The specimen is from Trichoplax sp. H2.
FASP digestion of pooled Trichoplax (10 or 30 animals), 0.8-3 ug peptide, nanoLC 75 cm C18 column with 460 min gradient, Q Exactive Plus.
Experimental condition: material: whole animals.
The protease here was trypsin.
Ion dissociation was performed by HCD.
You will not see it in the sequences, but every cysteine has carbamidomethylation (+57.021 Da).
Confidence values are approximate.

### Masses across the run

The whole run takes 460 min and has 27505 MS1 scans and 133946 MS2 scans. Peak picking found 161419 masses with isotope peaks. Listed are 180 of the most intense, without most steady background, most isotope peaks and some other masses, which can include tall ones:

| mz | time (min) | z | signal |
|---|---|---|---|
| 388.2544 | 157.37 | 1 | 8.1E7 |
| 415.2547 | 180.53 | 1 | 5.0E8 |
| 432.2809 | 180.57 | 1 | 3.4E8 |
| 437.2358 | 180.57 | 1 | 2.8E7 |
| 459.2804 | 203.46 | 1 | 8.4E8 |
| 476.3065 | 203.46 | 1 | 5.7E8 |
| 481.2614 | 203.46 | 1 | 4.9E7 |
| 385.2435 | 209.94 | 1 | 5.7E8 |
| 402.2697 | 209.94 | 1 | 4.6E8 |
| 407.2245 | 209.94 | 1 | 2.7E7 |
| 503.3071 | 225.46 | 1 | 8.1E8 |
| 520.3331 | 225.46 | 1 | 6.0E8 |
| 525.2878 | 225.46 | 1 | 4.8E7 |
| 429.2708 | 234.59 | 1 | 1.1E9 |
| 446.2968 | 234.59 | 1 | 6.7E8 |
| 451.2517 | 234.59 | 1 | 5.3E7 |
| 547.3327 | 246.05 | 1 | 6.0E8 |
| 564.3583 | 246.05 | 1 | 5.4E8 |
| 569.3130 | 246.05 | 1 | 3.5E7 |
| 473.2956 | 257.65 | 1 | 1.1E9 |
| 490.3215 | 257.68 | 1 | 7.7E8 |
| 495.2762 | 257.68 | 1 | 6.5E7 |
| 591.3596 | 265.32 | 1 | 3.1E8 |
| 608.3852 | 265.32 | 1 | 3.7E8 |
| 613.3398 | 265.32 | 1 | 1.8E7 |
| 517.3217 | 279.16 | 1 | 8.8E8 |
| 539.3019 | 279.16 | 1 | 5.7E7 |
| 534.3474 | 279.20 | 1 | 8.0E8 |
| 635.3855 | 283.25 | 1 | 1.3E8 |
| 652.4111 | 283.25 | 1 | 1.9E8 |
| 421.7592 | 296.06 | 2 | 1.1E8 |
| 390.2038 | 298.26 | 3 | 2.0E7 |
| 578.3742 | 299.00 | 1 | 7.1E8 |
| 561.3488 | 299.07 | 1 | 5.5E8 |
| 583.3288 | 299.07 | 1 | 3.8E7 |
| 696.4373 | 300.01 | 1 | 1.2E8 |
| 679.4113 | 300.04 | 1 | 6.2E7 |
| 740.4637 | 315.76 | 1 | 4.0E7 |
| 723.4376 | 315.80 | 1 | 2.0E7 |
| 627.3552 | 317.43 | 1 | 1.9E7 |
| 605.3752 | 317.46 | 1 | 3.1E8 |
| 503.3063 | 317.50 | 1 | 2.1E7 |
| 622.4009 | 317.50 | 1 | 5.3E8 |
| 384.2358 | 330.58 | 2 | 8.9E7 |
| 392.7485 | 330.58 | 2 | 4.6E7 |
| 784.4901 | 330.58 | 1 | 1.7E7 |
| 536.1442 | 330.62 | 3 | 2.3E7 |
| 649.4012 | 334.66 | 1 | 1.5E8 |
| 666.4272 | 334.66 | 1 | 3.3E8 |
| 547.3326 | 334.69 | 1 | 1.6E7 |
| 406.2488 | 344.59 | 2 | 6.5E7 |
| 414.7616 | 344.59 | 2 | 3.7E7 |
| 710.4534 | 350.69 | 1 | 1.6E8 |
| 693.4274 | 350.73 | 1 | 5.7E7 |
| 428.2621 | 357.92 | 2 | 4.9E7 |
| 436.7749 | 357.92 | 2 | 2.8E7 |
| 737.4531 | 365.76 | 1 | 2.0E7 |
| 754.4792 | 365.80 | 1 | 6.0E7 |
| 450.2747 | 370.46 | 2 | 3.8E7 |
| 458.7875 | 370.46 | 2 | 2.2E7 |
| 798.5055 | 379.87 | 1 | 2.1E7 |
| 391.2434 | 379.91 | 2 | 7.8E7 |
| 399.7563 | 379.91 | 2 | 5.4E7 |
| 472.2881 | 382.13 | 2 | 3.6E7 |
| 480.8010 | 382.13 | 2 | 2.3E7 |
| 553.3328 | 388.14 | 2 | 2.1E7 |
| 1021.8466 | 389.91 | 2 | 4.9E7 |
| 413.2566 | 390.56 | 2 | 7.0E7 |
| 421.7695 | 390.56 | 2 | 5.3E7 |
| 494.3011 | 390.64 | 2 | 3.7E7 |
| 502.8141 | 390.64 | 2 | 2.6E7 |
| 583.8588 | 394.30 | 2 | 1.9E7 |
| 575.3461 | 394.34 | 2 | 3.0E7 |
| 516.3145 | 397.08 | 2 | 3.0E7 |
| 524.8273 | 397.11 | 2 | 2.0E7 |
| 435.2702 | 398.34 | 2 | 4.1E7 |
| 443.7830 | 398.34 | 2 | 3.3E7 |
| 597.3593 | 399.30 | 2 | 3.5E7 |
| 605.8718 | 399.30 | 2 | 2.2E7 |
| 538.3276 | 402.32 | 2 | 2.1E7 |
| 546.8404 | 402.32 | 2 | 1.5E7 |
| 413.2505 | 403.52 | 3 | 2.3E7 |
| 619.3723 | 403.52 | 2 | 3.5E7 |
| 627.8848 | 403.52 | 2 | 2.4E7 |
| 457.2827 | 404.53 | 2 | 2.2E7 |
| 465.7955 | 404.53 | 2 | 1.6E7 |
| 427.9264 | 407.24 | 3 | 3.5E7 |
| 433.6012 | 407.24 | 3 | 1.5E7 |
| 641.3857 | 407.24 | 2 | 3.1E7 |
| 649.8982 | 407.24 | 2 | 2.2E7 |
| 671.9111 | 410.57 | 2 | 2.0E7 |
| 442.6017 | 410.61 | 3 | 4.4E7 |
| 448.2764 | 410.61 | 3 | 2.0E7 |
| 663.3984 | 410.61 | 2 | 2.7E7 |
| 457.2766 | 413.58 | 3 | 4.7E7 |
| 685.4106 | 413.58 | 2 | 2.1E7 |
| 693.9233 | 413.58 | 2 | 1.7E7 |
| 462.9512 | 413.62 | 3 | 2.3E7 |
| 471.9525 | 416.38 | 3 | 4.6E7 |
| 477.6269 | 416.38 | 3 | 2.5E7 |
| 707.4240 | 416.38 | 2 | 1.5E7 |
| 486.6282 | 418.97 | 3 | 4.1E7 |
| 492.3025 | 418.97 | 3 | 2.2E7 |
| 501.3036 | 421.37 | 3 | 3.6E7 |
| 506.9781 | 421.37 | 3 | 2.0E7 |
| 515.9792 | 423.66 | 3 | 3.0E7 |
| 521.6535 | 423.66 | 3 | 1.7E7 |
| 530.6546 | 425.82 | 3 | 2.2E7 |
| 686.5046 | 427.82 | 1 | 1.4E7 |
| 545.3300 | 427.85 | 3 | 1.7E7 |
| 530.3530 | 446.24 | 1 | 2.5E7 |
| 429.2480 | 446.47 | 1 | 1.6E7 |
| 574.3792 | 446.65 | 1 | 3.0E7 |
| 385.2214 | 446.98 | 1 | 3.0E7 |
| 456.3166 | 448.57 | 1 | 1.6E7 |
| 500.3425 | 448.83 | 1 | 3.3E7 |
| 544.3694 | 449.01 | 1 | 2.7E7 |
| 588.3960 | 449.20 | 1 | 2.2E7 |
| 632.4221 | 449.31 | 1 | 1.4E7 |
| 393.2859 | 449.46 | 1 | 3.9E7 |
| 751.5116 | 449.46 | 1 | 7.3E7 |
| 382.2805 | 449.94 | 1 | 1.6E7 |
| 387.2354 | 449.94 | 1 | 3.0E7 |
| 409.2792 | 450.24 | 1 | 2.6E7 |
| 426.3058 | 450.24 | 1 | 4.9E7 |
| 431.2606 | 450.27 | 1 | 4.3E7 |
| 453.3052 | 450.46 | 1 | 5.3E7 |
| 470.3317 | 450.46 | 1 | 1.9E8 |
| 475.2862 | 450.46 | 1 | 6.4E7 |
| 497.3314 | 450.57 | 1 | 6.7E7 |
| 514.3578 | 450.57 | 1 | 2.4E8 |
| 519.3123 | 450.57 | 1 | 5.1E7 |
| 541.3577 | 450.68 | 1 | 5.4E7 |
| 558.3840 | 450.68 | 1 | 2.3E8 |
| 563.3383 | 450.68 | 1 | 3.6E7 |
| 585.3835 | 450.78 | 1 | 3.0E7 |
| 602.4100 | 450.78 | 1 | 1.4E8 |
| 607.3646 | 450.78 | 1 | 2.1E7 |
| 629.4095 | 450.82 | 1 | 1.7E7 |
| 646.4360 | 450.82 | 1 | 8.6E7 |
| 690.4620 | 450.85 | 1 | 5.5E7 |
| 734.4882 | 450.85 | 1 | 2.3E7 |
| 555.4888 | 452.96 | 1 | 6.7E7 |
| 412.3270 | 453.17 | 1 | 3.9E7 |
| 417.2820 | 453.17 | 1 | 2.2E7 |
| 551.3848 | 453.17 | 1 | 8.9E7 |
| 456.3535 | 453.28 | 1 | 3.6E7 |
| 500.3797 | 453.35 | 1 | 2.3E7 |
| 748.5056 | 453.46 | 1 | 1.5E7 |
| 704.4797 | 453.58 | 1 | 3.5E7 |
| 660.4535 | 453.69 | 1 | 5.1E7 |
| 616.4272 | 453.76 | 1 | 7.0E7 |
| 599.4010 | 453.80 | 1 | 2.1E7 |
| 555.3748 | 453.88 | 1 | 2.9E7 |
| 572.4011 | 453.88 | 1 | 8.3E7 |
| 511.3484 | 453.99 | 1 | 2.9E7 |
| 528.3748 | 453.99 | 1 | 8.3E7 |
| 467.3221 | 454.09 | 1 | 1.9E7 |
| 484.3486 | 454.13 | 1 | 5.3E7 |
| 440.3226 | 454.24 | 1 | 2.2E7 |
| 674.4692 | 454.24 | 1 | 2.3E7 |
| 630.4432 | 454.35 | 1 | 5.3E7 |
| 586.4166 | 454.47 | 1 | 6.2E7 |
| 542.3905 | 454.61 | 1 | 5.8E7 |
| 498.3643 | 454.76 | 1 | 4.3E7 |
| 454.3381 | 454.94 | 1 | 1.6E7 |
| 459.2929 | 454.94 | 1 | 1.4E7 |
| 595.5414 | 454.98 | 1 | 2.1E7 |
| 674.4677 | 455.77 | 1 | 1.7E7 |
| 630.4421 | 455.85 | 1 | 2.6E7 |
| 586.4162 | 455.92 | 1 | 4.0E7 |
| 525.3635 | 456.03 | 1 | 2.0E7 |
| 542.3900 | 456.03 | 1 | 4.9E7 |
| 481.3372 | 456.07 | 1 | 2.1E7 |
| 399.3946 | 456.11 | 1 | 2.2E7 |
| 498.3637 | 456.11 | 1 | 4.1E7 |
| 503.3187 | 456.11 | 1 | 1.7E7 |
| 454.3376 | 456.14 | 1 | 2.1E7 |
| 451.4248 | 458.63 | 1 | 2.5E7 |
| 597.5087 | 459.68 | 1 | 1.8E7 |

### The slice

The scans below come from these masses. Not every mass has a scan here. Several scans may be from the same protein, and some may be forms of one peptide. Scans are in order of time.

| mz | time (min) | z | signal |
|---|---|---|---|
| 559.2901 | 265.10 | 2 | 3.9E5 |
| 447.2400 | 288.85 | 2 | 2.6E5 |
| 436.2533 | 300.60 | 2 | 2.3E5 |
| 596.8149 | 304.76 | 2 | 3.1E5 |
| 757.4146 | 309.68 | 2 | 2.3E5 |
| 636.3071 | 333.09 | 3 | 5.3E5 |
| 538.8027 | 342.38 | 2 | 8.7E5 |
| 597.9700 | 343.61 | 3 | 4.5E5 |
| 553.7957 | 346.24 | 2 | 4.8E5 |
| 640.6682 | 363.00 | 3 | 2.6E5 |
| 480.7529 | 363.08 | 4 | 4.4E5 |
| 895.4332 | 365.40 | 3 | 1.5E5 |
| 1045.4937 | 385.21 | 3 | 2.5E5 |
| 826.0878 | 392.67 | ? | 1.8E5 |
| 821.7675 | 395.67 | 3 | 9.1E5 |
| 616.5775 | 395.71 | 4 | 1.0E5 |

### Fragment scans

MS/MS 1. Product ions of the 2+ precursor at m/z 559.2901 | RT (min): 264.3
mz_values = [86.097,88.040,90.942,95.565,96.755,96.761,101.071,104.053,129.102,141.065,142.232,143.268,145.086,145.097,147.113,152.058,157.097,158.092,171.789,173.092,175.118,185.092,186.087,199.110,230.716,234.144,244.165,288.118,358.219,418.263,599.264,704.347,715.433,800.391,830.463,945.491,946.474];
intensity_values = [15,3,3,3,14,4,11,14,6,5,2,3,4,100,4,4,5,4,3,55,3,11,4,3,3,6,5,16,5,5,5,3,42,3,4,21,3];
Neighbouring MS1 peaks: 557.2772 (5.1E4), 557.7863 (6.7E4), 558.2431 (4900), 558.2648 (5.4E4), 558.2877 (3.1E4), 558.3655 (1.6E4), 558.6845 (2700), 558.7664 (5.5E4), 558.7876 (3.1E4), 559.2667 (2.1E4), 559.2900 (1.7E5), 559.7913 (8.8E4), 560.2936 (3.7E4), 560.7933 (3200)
Proposed sequence: TADDPSLALSK
Posterior probability: 99%
Alternatives: none
What each peak is:
y1 147.11
y2 234.14
y4 418.26
y7 715.43
y7^2 358.22
y8 830.46
y9 945.49
b2 173.09
b3 288.12
y1-18 129.10
a2 145.10
internal-PS-28 157.10
internal-PS 185.09
L/I immonium 86.10
D immonium 88.04

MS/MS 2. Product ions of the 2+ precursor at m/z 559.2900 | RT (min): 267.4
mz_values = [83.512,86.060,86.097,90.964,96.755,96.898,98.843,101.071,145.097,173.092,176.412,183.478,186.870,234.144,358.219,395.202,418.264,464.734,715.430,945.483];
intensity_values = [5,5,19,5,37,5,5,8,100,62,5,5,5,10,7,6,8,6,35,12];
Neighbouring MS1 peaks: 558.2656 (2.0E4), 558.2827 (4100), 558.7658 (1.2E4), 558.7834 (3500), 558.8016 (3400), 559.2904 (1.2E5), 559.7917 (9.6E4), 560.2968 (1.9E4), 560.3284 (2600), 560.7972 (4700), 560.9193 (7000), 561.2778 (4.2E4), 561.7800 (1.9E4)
The same precursor as scan 1, but 3 min later. Recurring here: scan 1's b2, y2, y4, y7, y7^2 and y9.
Proposed sequence: TADDPSLALSK
Posterior probability: 90%
Alternatives: none
What each peak is:
y2 234.14
y4 418.26
y7 715.43
y7^2 358.22
y9 945.48
b2 173.09
y9-17^2 464.73
a2 145.10
L/I immonium 86.10

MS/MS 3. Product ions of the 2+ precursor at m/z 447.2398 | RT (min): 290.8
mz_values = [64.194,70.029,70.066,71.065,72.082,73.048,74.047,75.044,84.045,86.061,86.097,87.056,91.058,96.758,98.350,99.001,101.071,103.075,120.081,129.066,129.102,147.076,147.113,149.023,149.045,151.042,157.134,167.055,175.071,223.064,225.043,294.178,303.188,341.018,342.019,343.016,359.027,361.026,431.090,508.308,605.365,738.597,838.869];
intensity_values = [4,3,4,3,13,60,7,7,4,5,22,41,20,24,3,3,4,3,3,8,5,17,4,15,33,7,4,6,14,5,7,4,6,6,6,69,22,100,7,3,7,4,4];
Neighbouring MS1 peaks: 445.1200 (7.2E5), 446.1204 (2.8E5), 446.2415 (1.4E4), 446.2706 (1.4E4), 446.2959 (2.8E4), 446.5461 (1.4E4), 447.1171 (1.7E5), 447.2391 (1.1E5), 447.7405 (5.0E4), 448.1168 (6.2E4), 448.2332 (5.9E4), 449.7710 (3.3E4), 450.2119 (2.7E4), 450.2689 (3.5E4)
Proposed sequence: SSNPITFK
Posterior probability: 90%
Alternatives: none
What each peak is:
y1 147.11
y2 294.18
y4 508.31
y5 605.37
y5^2 303.19
b2 175.07
y1-18 129.10
a2 147.08
P immonium 70.07
L/I immonium 86.10
N immonium 87.06
F immonium 120.08

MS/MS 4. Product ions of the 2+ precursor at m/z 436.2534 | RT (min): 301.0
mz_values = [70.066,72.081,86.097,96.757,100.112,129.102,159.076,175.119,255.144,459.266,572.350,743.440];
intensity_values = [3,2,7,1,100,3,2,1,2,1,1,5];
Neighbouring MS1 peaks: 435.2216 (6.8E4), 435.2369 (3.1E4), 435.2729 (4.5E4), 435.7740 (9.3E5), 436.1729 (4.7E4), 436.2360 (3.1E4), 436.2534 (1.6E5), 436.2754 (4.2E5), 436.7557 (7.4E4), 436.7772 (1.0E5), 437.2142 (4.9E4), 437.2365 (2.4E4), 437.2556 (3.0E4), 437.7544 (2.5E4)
Proposed sequence: DALINVAR
Posterior probability: 90%
Alternatives: none
What each peak is:
y1 175.12
y4 459.27
y5 572.35
a2 159.08
V immonium 72.08
L/I immonium 86.10

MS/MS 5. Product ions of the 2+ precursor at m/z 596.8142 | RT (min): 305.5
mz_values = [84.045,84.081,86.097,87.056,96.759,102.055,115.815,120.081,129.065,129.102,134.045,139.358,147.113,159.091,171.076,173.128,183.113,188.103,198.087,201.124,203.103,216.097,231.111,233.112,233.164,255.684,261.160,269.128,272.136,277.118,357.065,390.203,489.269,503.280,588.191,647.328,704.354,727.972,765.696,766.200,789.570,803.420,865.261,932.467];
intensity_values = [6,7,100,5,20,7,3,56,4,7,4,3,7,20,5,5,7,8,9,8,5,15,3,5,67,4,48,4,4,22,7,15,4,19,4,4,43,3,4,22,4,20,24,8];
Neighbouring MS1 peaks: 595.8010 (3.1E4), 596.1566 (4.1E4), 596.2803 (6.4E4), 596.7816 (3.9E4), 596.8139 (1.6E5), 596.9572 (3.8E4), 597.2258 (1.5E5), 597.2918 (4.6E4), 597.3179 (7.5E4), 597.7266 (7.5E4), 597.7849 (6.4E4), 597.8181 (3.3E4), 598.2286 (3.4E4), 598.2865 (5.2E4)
Proposed sequence: LFEVGGSPGTTK
Posterior probability: 99%
Alternatives: none
What each peak is:
y1 147.11
y5 503.28
y7 647.33
y8 704.35
y9 803.42
y10 932.47
b2 261.16
b3 390.20
b4 489.27
y1-18 129.10
a2 233.16
internal-TT 203.10
internal-FE 277.12
E-18 immonium 84.05
K-17 immonium 84.08
L/I immonium 86.10
E immonium 102.06
F immonium 120.08

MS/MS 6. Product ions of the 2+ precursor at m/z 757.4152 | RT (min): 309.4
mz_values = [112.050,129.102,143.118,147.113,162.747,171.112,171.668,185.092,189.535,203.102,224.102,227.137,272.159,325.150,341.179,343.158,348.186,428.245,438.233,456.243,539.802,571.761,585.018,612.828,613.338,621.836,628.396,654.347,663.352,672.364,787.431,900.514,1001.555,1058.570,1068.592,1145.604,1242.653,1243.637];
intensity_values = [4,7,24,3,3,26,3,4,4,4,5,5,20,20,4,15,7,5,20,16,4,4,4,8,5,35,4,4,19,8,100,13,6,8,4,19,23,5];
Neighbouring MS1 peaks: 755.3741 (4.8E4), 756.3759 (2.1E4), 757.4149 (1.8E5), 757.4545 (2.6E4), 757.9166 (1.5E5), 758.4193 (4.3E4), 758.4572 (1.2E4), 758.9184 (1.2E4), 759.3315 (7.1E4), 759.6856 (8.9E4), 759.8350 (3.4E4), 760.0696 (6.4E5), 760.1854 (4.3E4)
Proposed sequence: GLTPSGTLPAGTLSGGK
Posterior probability: 99%
Alternatives: none
What each peak is:
y1 147.11
y4 348.19
y9 787.43
y10 900.51
y11 1001.56
y12 1058.57
y13 1145.60
y14 1242.65
y14^2 621.84
y15^2 672.36
b2 171.11
b3 272.16
b5 456.24
y1-18 129.10
y14-18^2 612.83
y15-18^2 663.35
b5-18 438.23
a2 143.12
internal-PS 185.09
internal-TPSG 343.16

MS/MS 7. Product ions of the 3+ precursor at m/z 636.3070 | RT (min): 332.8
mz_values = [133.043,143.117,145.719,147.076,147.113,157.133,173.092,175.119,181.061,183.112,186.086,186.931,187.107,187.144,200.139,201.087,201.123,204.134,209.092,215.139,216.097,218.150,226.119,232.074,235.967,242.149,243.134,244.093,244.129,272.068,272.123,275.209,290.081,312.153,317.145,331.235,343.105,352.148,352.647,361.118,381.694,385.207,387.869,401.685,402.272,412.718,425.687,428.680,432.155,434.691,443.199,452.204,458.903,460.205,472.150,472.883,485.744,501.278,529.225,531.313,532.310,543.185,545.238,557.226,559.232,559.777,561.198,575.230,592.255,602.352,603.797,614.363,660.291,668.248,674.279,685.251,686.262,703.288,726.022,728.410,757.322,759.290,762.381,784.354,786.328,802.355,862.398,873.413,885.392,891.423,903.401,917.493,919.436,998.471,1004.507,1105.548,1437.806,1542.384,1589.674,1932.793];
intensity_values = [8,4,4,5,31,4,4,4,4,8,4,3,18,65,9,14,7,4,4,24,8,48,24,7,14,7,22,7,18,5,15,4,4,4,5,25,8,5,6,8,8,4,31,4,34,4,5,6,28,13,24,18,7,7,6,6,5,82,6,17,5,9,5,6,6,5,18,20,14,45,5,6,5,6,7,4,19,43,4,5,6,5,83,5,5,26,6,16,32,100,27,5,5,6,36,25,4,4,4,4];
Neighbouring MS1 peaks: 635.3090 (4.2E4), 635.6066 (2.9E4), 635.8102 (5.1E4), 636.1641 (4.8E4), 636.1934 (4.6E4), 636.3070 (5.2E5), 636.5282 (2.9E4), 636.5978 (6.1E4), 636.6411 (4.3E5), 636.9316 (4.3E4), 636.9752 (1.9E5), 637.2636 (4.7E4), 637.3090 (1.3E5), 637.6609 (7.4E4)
Proposed sequence: DKTDDQVTIECAEAIAK
Posterior probability: 99%
Alternatives: none
What each peak is:
y1 147.11
y2 218.15
y3 331.24
y4 402.27
y5 531.31
y6 602.35
y7 762.38
y7^2 381.69
y8 891.42
y9 1004.51
y10 1105.55
b2 244.13
b3^2 173.09
b4 460.21
b5 575.23
b6 703.29
b6^2 352.15
b7 802.36
b7^2 401.69
b8 903.40
b8^2 452.20
y2-18 200.14
y2-17 201.12
y8-18 873.41
b2-18 226.12
b6-17 686.26
b8-18 885.39
b8-18^2 443.20
b9-18 998.47
internal-TI-28 187.14
internal-AE 201.09
internal-TI 215.14
internal-DQ-28 216.10
internal-CA 232.07
internal-IE 243.13
internal-DQ 244.09
internal-EC-18 272.07
internal-AEA 272.12
internal-EC 290.08
internal-ECA-18 343.11
internal-ECA 361.12
internal-AEAI 385.21
internal-CAEA 432.16
C(cam) immonium 133.04

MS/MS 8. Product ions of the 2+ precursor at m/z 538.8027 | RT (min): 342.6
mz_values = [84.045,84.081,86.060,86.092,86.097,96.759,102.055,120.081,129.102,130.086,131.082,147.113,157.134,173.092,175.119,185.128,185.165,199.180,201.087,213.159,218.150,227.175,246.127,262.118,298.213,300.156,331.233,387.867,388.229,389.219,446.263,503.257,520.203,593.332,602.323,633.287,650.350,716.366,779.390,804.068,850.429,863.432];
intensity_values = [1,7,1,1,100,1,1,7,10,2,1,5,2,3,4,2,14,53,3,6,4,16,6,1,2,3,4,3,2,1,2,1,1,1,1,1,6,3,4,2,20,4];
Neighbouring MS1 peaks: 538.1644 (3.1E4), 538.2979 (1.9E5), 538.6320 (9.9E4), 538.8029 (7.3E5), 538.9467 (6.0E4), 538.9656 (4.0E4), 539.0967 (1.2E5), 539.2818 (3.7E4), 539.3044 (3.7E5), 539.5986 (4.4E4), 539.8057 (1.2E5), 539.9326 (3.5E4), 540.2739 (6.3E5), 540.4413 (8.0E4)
Proposed sequence: IIAEGFDLAK
Posterior probability: 99%
Alternatives: none
What each peak is:
y1 147.11
y2 218.15
y3 331.23
y4 446.26
y5 593.33
y6 650.35
y7 779.39
y8 850.43
b2 227.18
b3 298.21
y1-18 129.10
y1-17 130.09
a2 199.18
internal-IA-28 157.13
internal-AE-28 173.09
internal-IA 185.13
internal-AE 201.09
internal-DLA 300.16
E-18 immonium 84.05
K-17 immonium 84.08
L/I immonium 86.10
E immonium 102.06
F immonium 120.08
Further peaks fit a co-eluting peptide: VLFNVDNVR/2 at m/z 538.30, with y1 175.12, b2 213.16, y3 388.23, y4 503.26, y5 602.32, y6 716.37, y7 863.43

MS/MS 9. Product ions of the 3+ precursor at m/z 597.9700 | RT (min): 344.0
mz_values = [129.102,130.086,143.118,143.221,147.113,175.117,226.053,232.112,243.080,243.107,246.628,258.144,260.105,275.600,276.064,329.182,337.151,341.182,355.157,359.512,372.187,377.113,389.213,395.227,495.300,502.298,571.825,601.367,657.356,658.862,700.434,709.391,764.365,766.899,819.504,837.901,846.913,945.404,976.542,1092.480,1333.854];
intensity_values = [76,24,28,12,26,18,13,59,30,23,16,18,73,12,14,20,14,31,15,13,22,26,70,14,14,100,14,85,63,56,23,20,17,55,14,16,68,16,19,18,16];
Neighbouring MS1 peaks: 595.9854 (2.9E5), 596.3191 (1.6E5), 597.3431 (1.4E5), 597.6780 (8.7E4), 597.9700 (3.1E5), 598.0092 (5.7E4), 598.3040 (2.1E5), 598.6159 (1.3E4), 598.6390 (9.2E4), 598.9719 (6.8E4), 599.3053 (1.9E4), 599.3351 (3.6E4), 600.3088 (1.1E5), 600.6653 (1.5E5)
Proposed sequence: VCDTPDKEFVVINQK
Posterior probability: 99%
Alternatives: none
What each peak is:
y1 147.11
y3 389.21
y4 502.30
y5 601.37
y6 700.43
y8 976.54
y11^2 658.86
y12^2 709.39
y13^2 766.90
y14^2 846.91
b2 260.11
b8 945.40
y1-18 129.10
y1-17 130.09
y2-17 258.14
y3-17 372.19
y14-18^2 837.90
a2 232.11
internal-NQ 243.11
internal-CD 276.06
internal-PDK 341.18
internal-CDT 377.11

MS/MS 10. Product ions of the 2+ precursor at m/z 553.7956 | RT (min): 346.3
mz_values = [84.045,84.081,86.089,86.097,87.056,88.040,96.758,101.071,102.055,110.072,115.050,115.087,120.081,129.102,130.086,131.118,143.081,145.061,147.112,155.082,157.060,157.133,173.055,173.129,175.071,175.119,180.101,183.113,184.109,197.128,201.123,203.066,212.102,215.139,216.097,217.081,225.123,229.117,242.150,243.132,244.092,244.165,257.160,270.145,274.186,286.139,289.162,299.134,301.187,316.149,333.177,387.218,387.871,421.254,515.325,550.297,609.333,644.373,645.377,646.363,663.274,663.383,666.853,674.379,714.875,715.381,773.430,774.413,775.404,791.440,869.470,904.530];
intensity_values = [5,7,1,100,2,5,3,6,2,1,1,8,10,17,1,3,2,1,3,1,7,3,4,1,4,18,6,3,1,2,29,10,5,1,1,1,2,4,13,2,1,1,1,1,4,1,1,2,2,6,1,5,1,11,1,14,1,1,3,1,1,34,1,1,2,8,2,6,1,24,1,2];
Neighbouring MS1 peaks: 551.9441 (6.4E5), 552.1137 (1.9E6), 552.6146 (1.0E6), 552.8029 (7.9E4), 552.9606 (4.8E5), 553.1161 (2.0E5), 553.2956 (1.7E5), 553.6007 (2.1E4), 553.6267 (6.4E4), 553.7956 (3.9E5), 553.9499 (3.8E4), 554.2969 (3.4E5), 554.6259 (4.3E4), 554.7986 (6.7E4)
Proposed sequence: SDIQLEFVR
Posterior probability: 99%
Alternatives: none
What each peak is:
y1 175.12
y2 274.19
y3 421.25
y4 550.30
y5 663.38
y6 791.44
y7 904.53
b2 203.07
b3 316.15
y2-17 257.16
y5-18 645.38
y5-17 646.36
y6-18 773.43
y6-17 774.41
y6-18^2 387.22
a2 175.07
internal-DI-28 201.12
internal-LE-28 215.14
internal-LE-18 225.12
internal-DI 229.12
internal-IQ 242.15
internal-LE 243.13
E-18 immonium 84.05
L/I immonium 86.10
D immonium 88.04
Q immonium 101.07
E immonium 102.06
F immonium 120.08

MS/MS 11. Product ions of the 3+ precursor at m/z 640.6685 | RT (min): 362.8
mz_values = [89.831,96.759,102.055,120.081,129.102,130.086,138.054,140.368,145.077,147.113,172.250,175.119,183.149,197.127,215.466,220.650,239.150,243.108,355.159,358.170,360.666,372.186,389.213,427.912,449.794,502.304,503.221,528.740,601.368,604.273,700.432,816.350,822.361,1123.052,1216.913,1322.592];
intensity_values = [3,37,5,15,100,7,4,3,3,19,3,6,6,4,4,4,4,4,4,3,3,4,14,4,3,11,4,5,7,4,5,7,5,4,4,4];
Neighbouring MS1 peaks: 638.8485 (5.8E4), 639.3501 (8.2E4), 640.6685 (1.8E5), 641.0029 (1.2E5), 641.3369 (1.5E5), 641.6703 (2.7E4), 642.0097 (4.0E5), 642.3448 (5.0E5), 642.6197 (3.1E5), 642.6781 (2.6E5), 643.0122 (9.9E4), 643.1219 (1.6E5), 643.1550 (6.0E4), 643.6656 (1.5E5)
Relative to scan 9, this peptide measures about 128.10 Da heavier. Shared peaks include scan 9's y1, y3, y4, y5 and y6.
Proposed sequence: KVCDTPDKEFVVINQK
Posterior probability: 99%
Alternatives: none
What each peak is:
y1 147.11
y3 389.21
y4 502.30
y5 601.37
y6 700.43
b4 503.22
b5 604.27
b7 816.35
y1-18 129.10
y1-17 130.09
y3-17 372.19
b9-17^2 528.74
E immonium 102.06
F immonium 120.08

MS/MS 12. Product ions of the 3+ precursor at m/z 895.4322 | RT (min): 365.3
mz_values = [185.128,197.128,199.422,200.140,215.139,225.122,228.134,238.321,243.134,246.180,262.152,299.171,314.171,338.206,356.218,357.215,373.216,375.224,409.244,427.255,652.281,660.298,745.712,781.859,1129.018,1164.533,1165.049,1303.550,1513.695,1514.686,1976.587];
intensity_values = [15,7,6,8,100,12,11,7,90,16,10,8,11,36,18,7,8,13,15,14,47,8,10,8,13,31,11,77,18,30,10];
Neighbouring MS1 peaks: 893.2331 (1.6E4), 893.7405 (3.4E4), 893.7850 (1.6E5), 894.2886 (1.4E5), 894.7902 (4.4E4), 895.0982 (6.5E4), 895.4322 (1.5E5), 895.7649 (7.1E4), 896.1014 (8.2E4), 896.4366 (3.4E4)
Proposed sequence: ELIALDNDGKTPLPDDEEDEVEVK at M+1
Posterior probability: 90%
Alternatives: none
What each peak is:
y2 246.18
y3 375.22
y11 1303.55
y11^2 652.28
y13 1513.70
y20^2 1129.02
y21^2 1164.53
b2 243.13
b3 356.22
b4 427.26
y3-18 357.22
b2-18 225.12
b3-18 338.21
b4-18 409.24
a2 215.14
internal-IA 185.13
y13 isotope 1514.69

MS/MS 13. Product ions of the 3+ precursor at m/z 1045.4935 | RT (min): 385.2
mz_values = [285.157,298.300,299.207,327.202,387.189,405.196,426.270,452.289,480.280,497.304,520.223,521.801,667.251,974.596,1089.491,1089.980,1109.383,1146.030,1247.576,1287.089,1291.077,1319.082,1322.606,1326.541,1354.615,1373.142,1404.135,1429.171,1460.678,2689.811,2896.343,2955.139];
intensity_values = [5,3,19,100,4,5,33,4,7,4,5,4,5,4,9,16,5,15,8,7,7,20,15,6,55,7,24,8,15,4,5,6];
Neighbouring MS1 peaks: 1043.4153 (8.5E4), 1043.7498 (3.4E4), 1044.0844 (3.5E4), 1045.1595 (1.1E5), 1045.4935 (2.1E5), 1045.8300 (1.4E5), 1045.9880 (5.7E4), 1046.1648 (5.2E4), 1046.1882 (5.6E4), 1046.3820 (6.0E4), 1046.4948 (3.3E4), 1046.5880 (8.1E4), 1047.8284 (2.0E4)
Proposed sequence: NVLVAGSSDIGEPIRDLAAECGLEM[Oxidation]DEEK at M+1
Posterior probability: 90%
Alternatives: none
What each peak is:
y3 405.20
y4 520.22
y19^2 1089.49
y20^2 1146.03
y24^2 1319.08
y26^2 1404.14
y27^2 1460.68
b3 327.20
b4 426.27
b5 497.30
y3-18 387.19
y24-64^2 1287.09
b5-17 480.28
a3 299.21

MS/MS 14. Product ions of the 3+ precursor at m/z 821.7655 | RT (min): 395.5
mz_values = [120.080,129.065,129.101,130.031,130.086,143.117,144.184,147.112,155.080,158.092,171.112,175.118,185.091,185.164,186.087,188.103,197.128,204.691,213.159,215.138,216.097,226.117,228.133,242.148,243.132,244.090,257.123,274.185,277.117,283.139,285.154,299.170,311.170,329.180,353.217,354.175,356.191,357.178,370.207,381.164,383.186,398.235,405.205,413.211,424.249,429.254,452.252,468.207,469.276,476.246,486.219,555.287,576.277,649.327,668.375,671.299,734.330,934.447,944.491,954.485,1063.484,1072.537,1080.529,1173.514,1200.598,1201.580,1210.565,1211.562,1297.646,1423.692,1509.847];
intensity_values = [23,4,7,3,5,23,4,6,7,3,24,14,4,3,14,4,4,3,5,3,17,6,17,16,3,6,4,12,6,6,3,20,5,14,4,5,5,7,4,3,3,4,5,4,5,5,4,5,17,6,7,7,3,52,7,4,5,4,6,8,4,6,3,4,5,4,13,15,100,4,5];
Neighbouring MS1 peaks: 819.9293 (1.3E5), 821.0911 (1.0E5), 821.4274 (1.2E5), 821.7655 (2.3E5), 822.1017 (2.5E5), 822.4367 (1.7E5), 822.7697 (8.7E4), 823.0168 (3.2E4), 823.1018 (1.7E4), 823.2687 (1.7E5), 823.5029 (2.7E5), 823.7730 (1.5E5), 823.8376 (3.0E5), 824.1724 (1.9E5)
Proposed sequence: AVLNAIEDGALVPGAGAFEIAAHEK
Posterior probability: 99%
Alternatives: none
What each peak is:
y1 147.11
y3 413.21
y5 555.29
y6 668.38
y8 944.49
y10 1072.54
y12 1200.60
y13 1297.65
y13^2 649.33
b2 171.11
b4 398.24
b5 469.28
b10 954.49
y1-18 129.10
y1-17 130.09
b5-17 452.25
a2 143.12
internal-GA 129.07
internal-PG 155.08
internal-NA-28 158.09
internal-VL-28 185.16
internal-NA 186.09
internal-VP 197.13
internal-VL 213.16
internal-IE-28 215.14
internal-PGA 226.12
internal-LN 228.13
internal-GAL 242.15
internal-IE 243.13
internal-DGA 244.09
internal-GAGA 257.12
internal-FE 277.12
internal-PGAG 283.14
internal-LNA 299.17
internal-PGAGA 354.18
internal-DGAL 357.18
F immonium 120.08
Further peaks fit a co-eluting peptide: NTLVAAGAGGQVLVFELSEEATER/3 at m/z 821.09, with y1 175.12, b2 216.10, b3 329.18, y3 405.21, y4 476.25, y6 734.33, y8 934.45, y9 1063.48

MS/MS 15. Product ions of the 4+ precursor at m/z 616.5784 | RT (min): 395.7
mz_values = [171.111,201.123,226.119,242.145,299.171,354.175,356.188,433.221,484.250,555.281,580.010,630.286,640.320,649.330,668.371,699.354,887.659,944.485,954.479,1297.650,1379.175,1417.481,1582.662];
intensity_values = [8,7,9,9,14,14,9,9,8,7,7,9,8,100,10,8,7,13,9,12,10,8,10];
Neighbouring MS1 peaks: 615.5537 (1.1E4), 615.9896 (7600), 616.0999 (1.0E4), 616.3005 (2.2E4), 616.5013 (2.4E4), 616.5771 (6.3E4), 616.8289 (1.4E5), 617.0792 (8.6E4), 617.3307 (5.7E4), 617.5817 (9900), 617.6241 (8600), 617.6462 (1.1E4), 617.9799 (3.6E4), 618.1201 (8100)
Same neutral mass as scan 14, in a different charge state and at about the same time. The peaks in common include scan 14's b2, b10, y5, y6, y8, y13 and y13^2.
Proposed sequence: AVLNAIEDGALVPGAGAFEIAAHEK
Posterior probability: 90%
Alternatives: none
What each peak is:
y4 484.25
y5 555.28
y6 668.37
y8 944.49
y13 1297.65
y13^2 649.33
y13^3 433.22
b2 171.11
b10 954.48
y13-18^2 640.32
internal-PGA 226.12
internal-LNA 299.17
internal-PGAGA 354.18

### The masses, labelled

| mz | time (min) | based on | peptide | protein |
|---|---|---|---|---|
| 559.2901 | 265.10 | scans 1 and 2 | TADDPSLALSK | Dolichyl-diphosphooligosaccharide--protein glycosyltransferase 48 kDa subunit (B3S0A3) |
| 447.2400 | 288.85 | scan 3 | SSNPITFK | Dolichyl-diphosphooligosaccharide--protein glycosyltransferase 48 kDa subunit (B3S0A3) |
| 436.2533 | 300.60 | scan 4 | DALINVAR | T-complex protein 1 subunit zeta (B3SAN6) |
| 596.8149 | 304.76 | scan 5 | LFEVGGSPGTTK | Serine/threonine-protein phosphatase (B3RW45) |
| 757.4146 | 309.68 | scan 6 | GLTPSGTLPAGTLSGGK | Serine/threonine-protein phosphatase (B3RW45) |
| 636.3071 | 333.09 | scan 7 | DKTDDQVTIECAEAIAK | Isocitrate dehydrogenase [NADP] (B3RKG9) |
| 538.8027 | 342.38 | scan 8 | IIAEGFDLAK | T-complex protein 1 subunit zeta (B3SAN6) |
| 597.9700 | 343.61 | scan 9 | VCDTPDKEFVVINQK | T-complex protein 1 subunit zeta (B3SAN6) |
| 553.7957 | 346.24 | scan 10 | SDIQLEFVR | Dolichyl-diphosphooligosaccharide--protein glycosyltransferase 48 kDa subunit (B3S0A3) |
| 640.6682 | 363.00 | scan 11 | KVCDTPDKEFVVINQK | T-complex protein 1 subunit zeta (B3SAN6) |
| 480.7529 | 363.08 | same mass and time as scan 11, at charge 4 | KVCDTPDKEFVVINQK | T-complex protein 1 subunit zeta (B3SAN6) |
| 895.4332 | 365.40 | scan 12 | ELIALDNDGKTPLPDDEEDEVEVK at M+1 | Anion exchange protein (B3RRA8) |
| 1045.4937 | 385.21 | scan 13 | NVLVAGSSDIGEPIRDLAAECGLEM[Oxidation]DEEK at M+1 | Dolichyl-diphosphooligosaccharide--protein glycosyltransferase 48 kDa subunit (B3S0A3) |
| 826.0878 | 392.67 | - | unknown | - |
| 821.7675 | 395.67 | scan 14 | AVLNAIEDGALVPGAGAFEIAAHEK | T-complex protein 1 subunit zeta (B3SAN6) |
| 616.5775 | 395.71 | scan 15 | AVLNAIEDGALVPGAGAFEIAAHEK | T-complex protein 1 subunit zeta (B3SAN6) |

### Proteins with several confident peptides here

- Scans 1, 2, 3, 10 and 13: 4 peptides of Dolichyl-diphosphooligosaccharide--protein glycosyltransferase 48 kDa subunit (TRIADDRAFT_37905, B3S0A3, Trichoplax adhaerens). These scans cover residues 62-72, 109-137, 336-344 and 356-363 of its 445 residues.
- Scans 4, 8, 9, 11, 14 and 15: 5 peptides of T-complex protein 1 subunit zeta (TRIADDRAFT_38421, B3SAN6, Trichoplax adhaerens). These scans cover residues 118-127, 146-153, 280-295 and 397-421 of its 531 residues.
- Scans 5 and 6: 2 peptides of Serine/threonine-protein phosphatase (TRIADDRAFT_24726, B3RW45, Trichoplax adhaerens). These scans cover residues 80-91 and 409-425 of its 473 residues.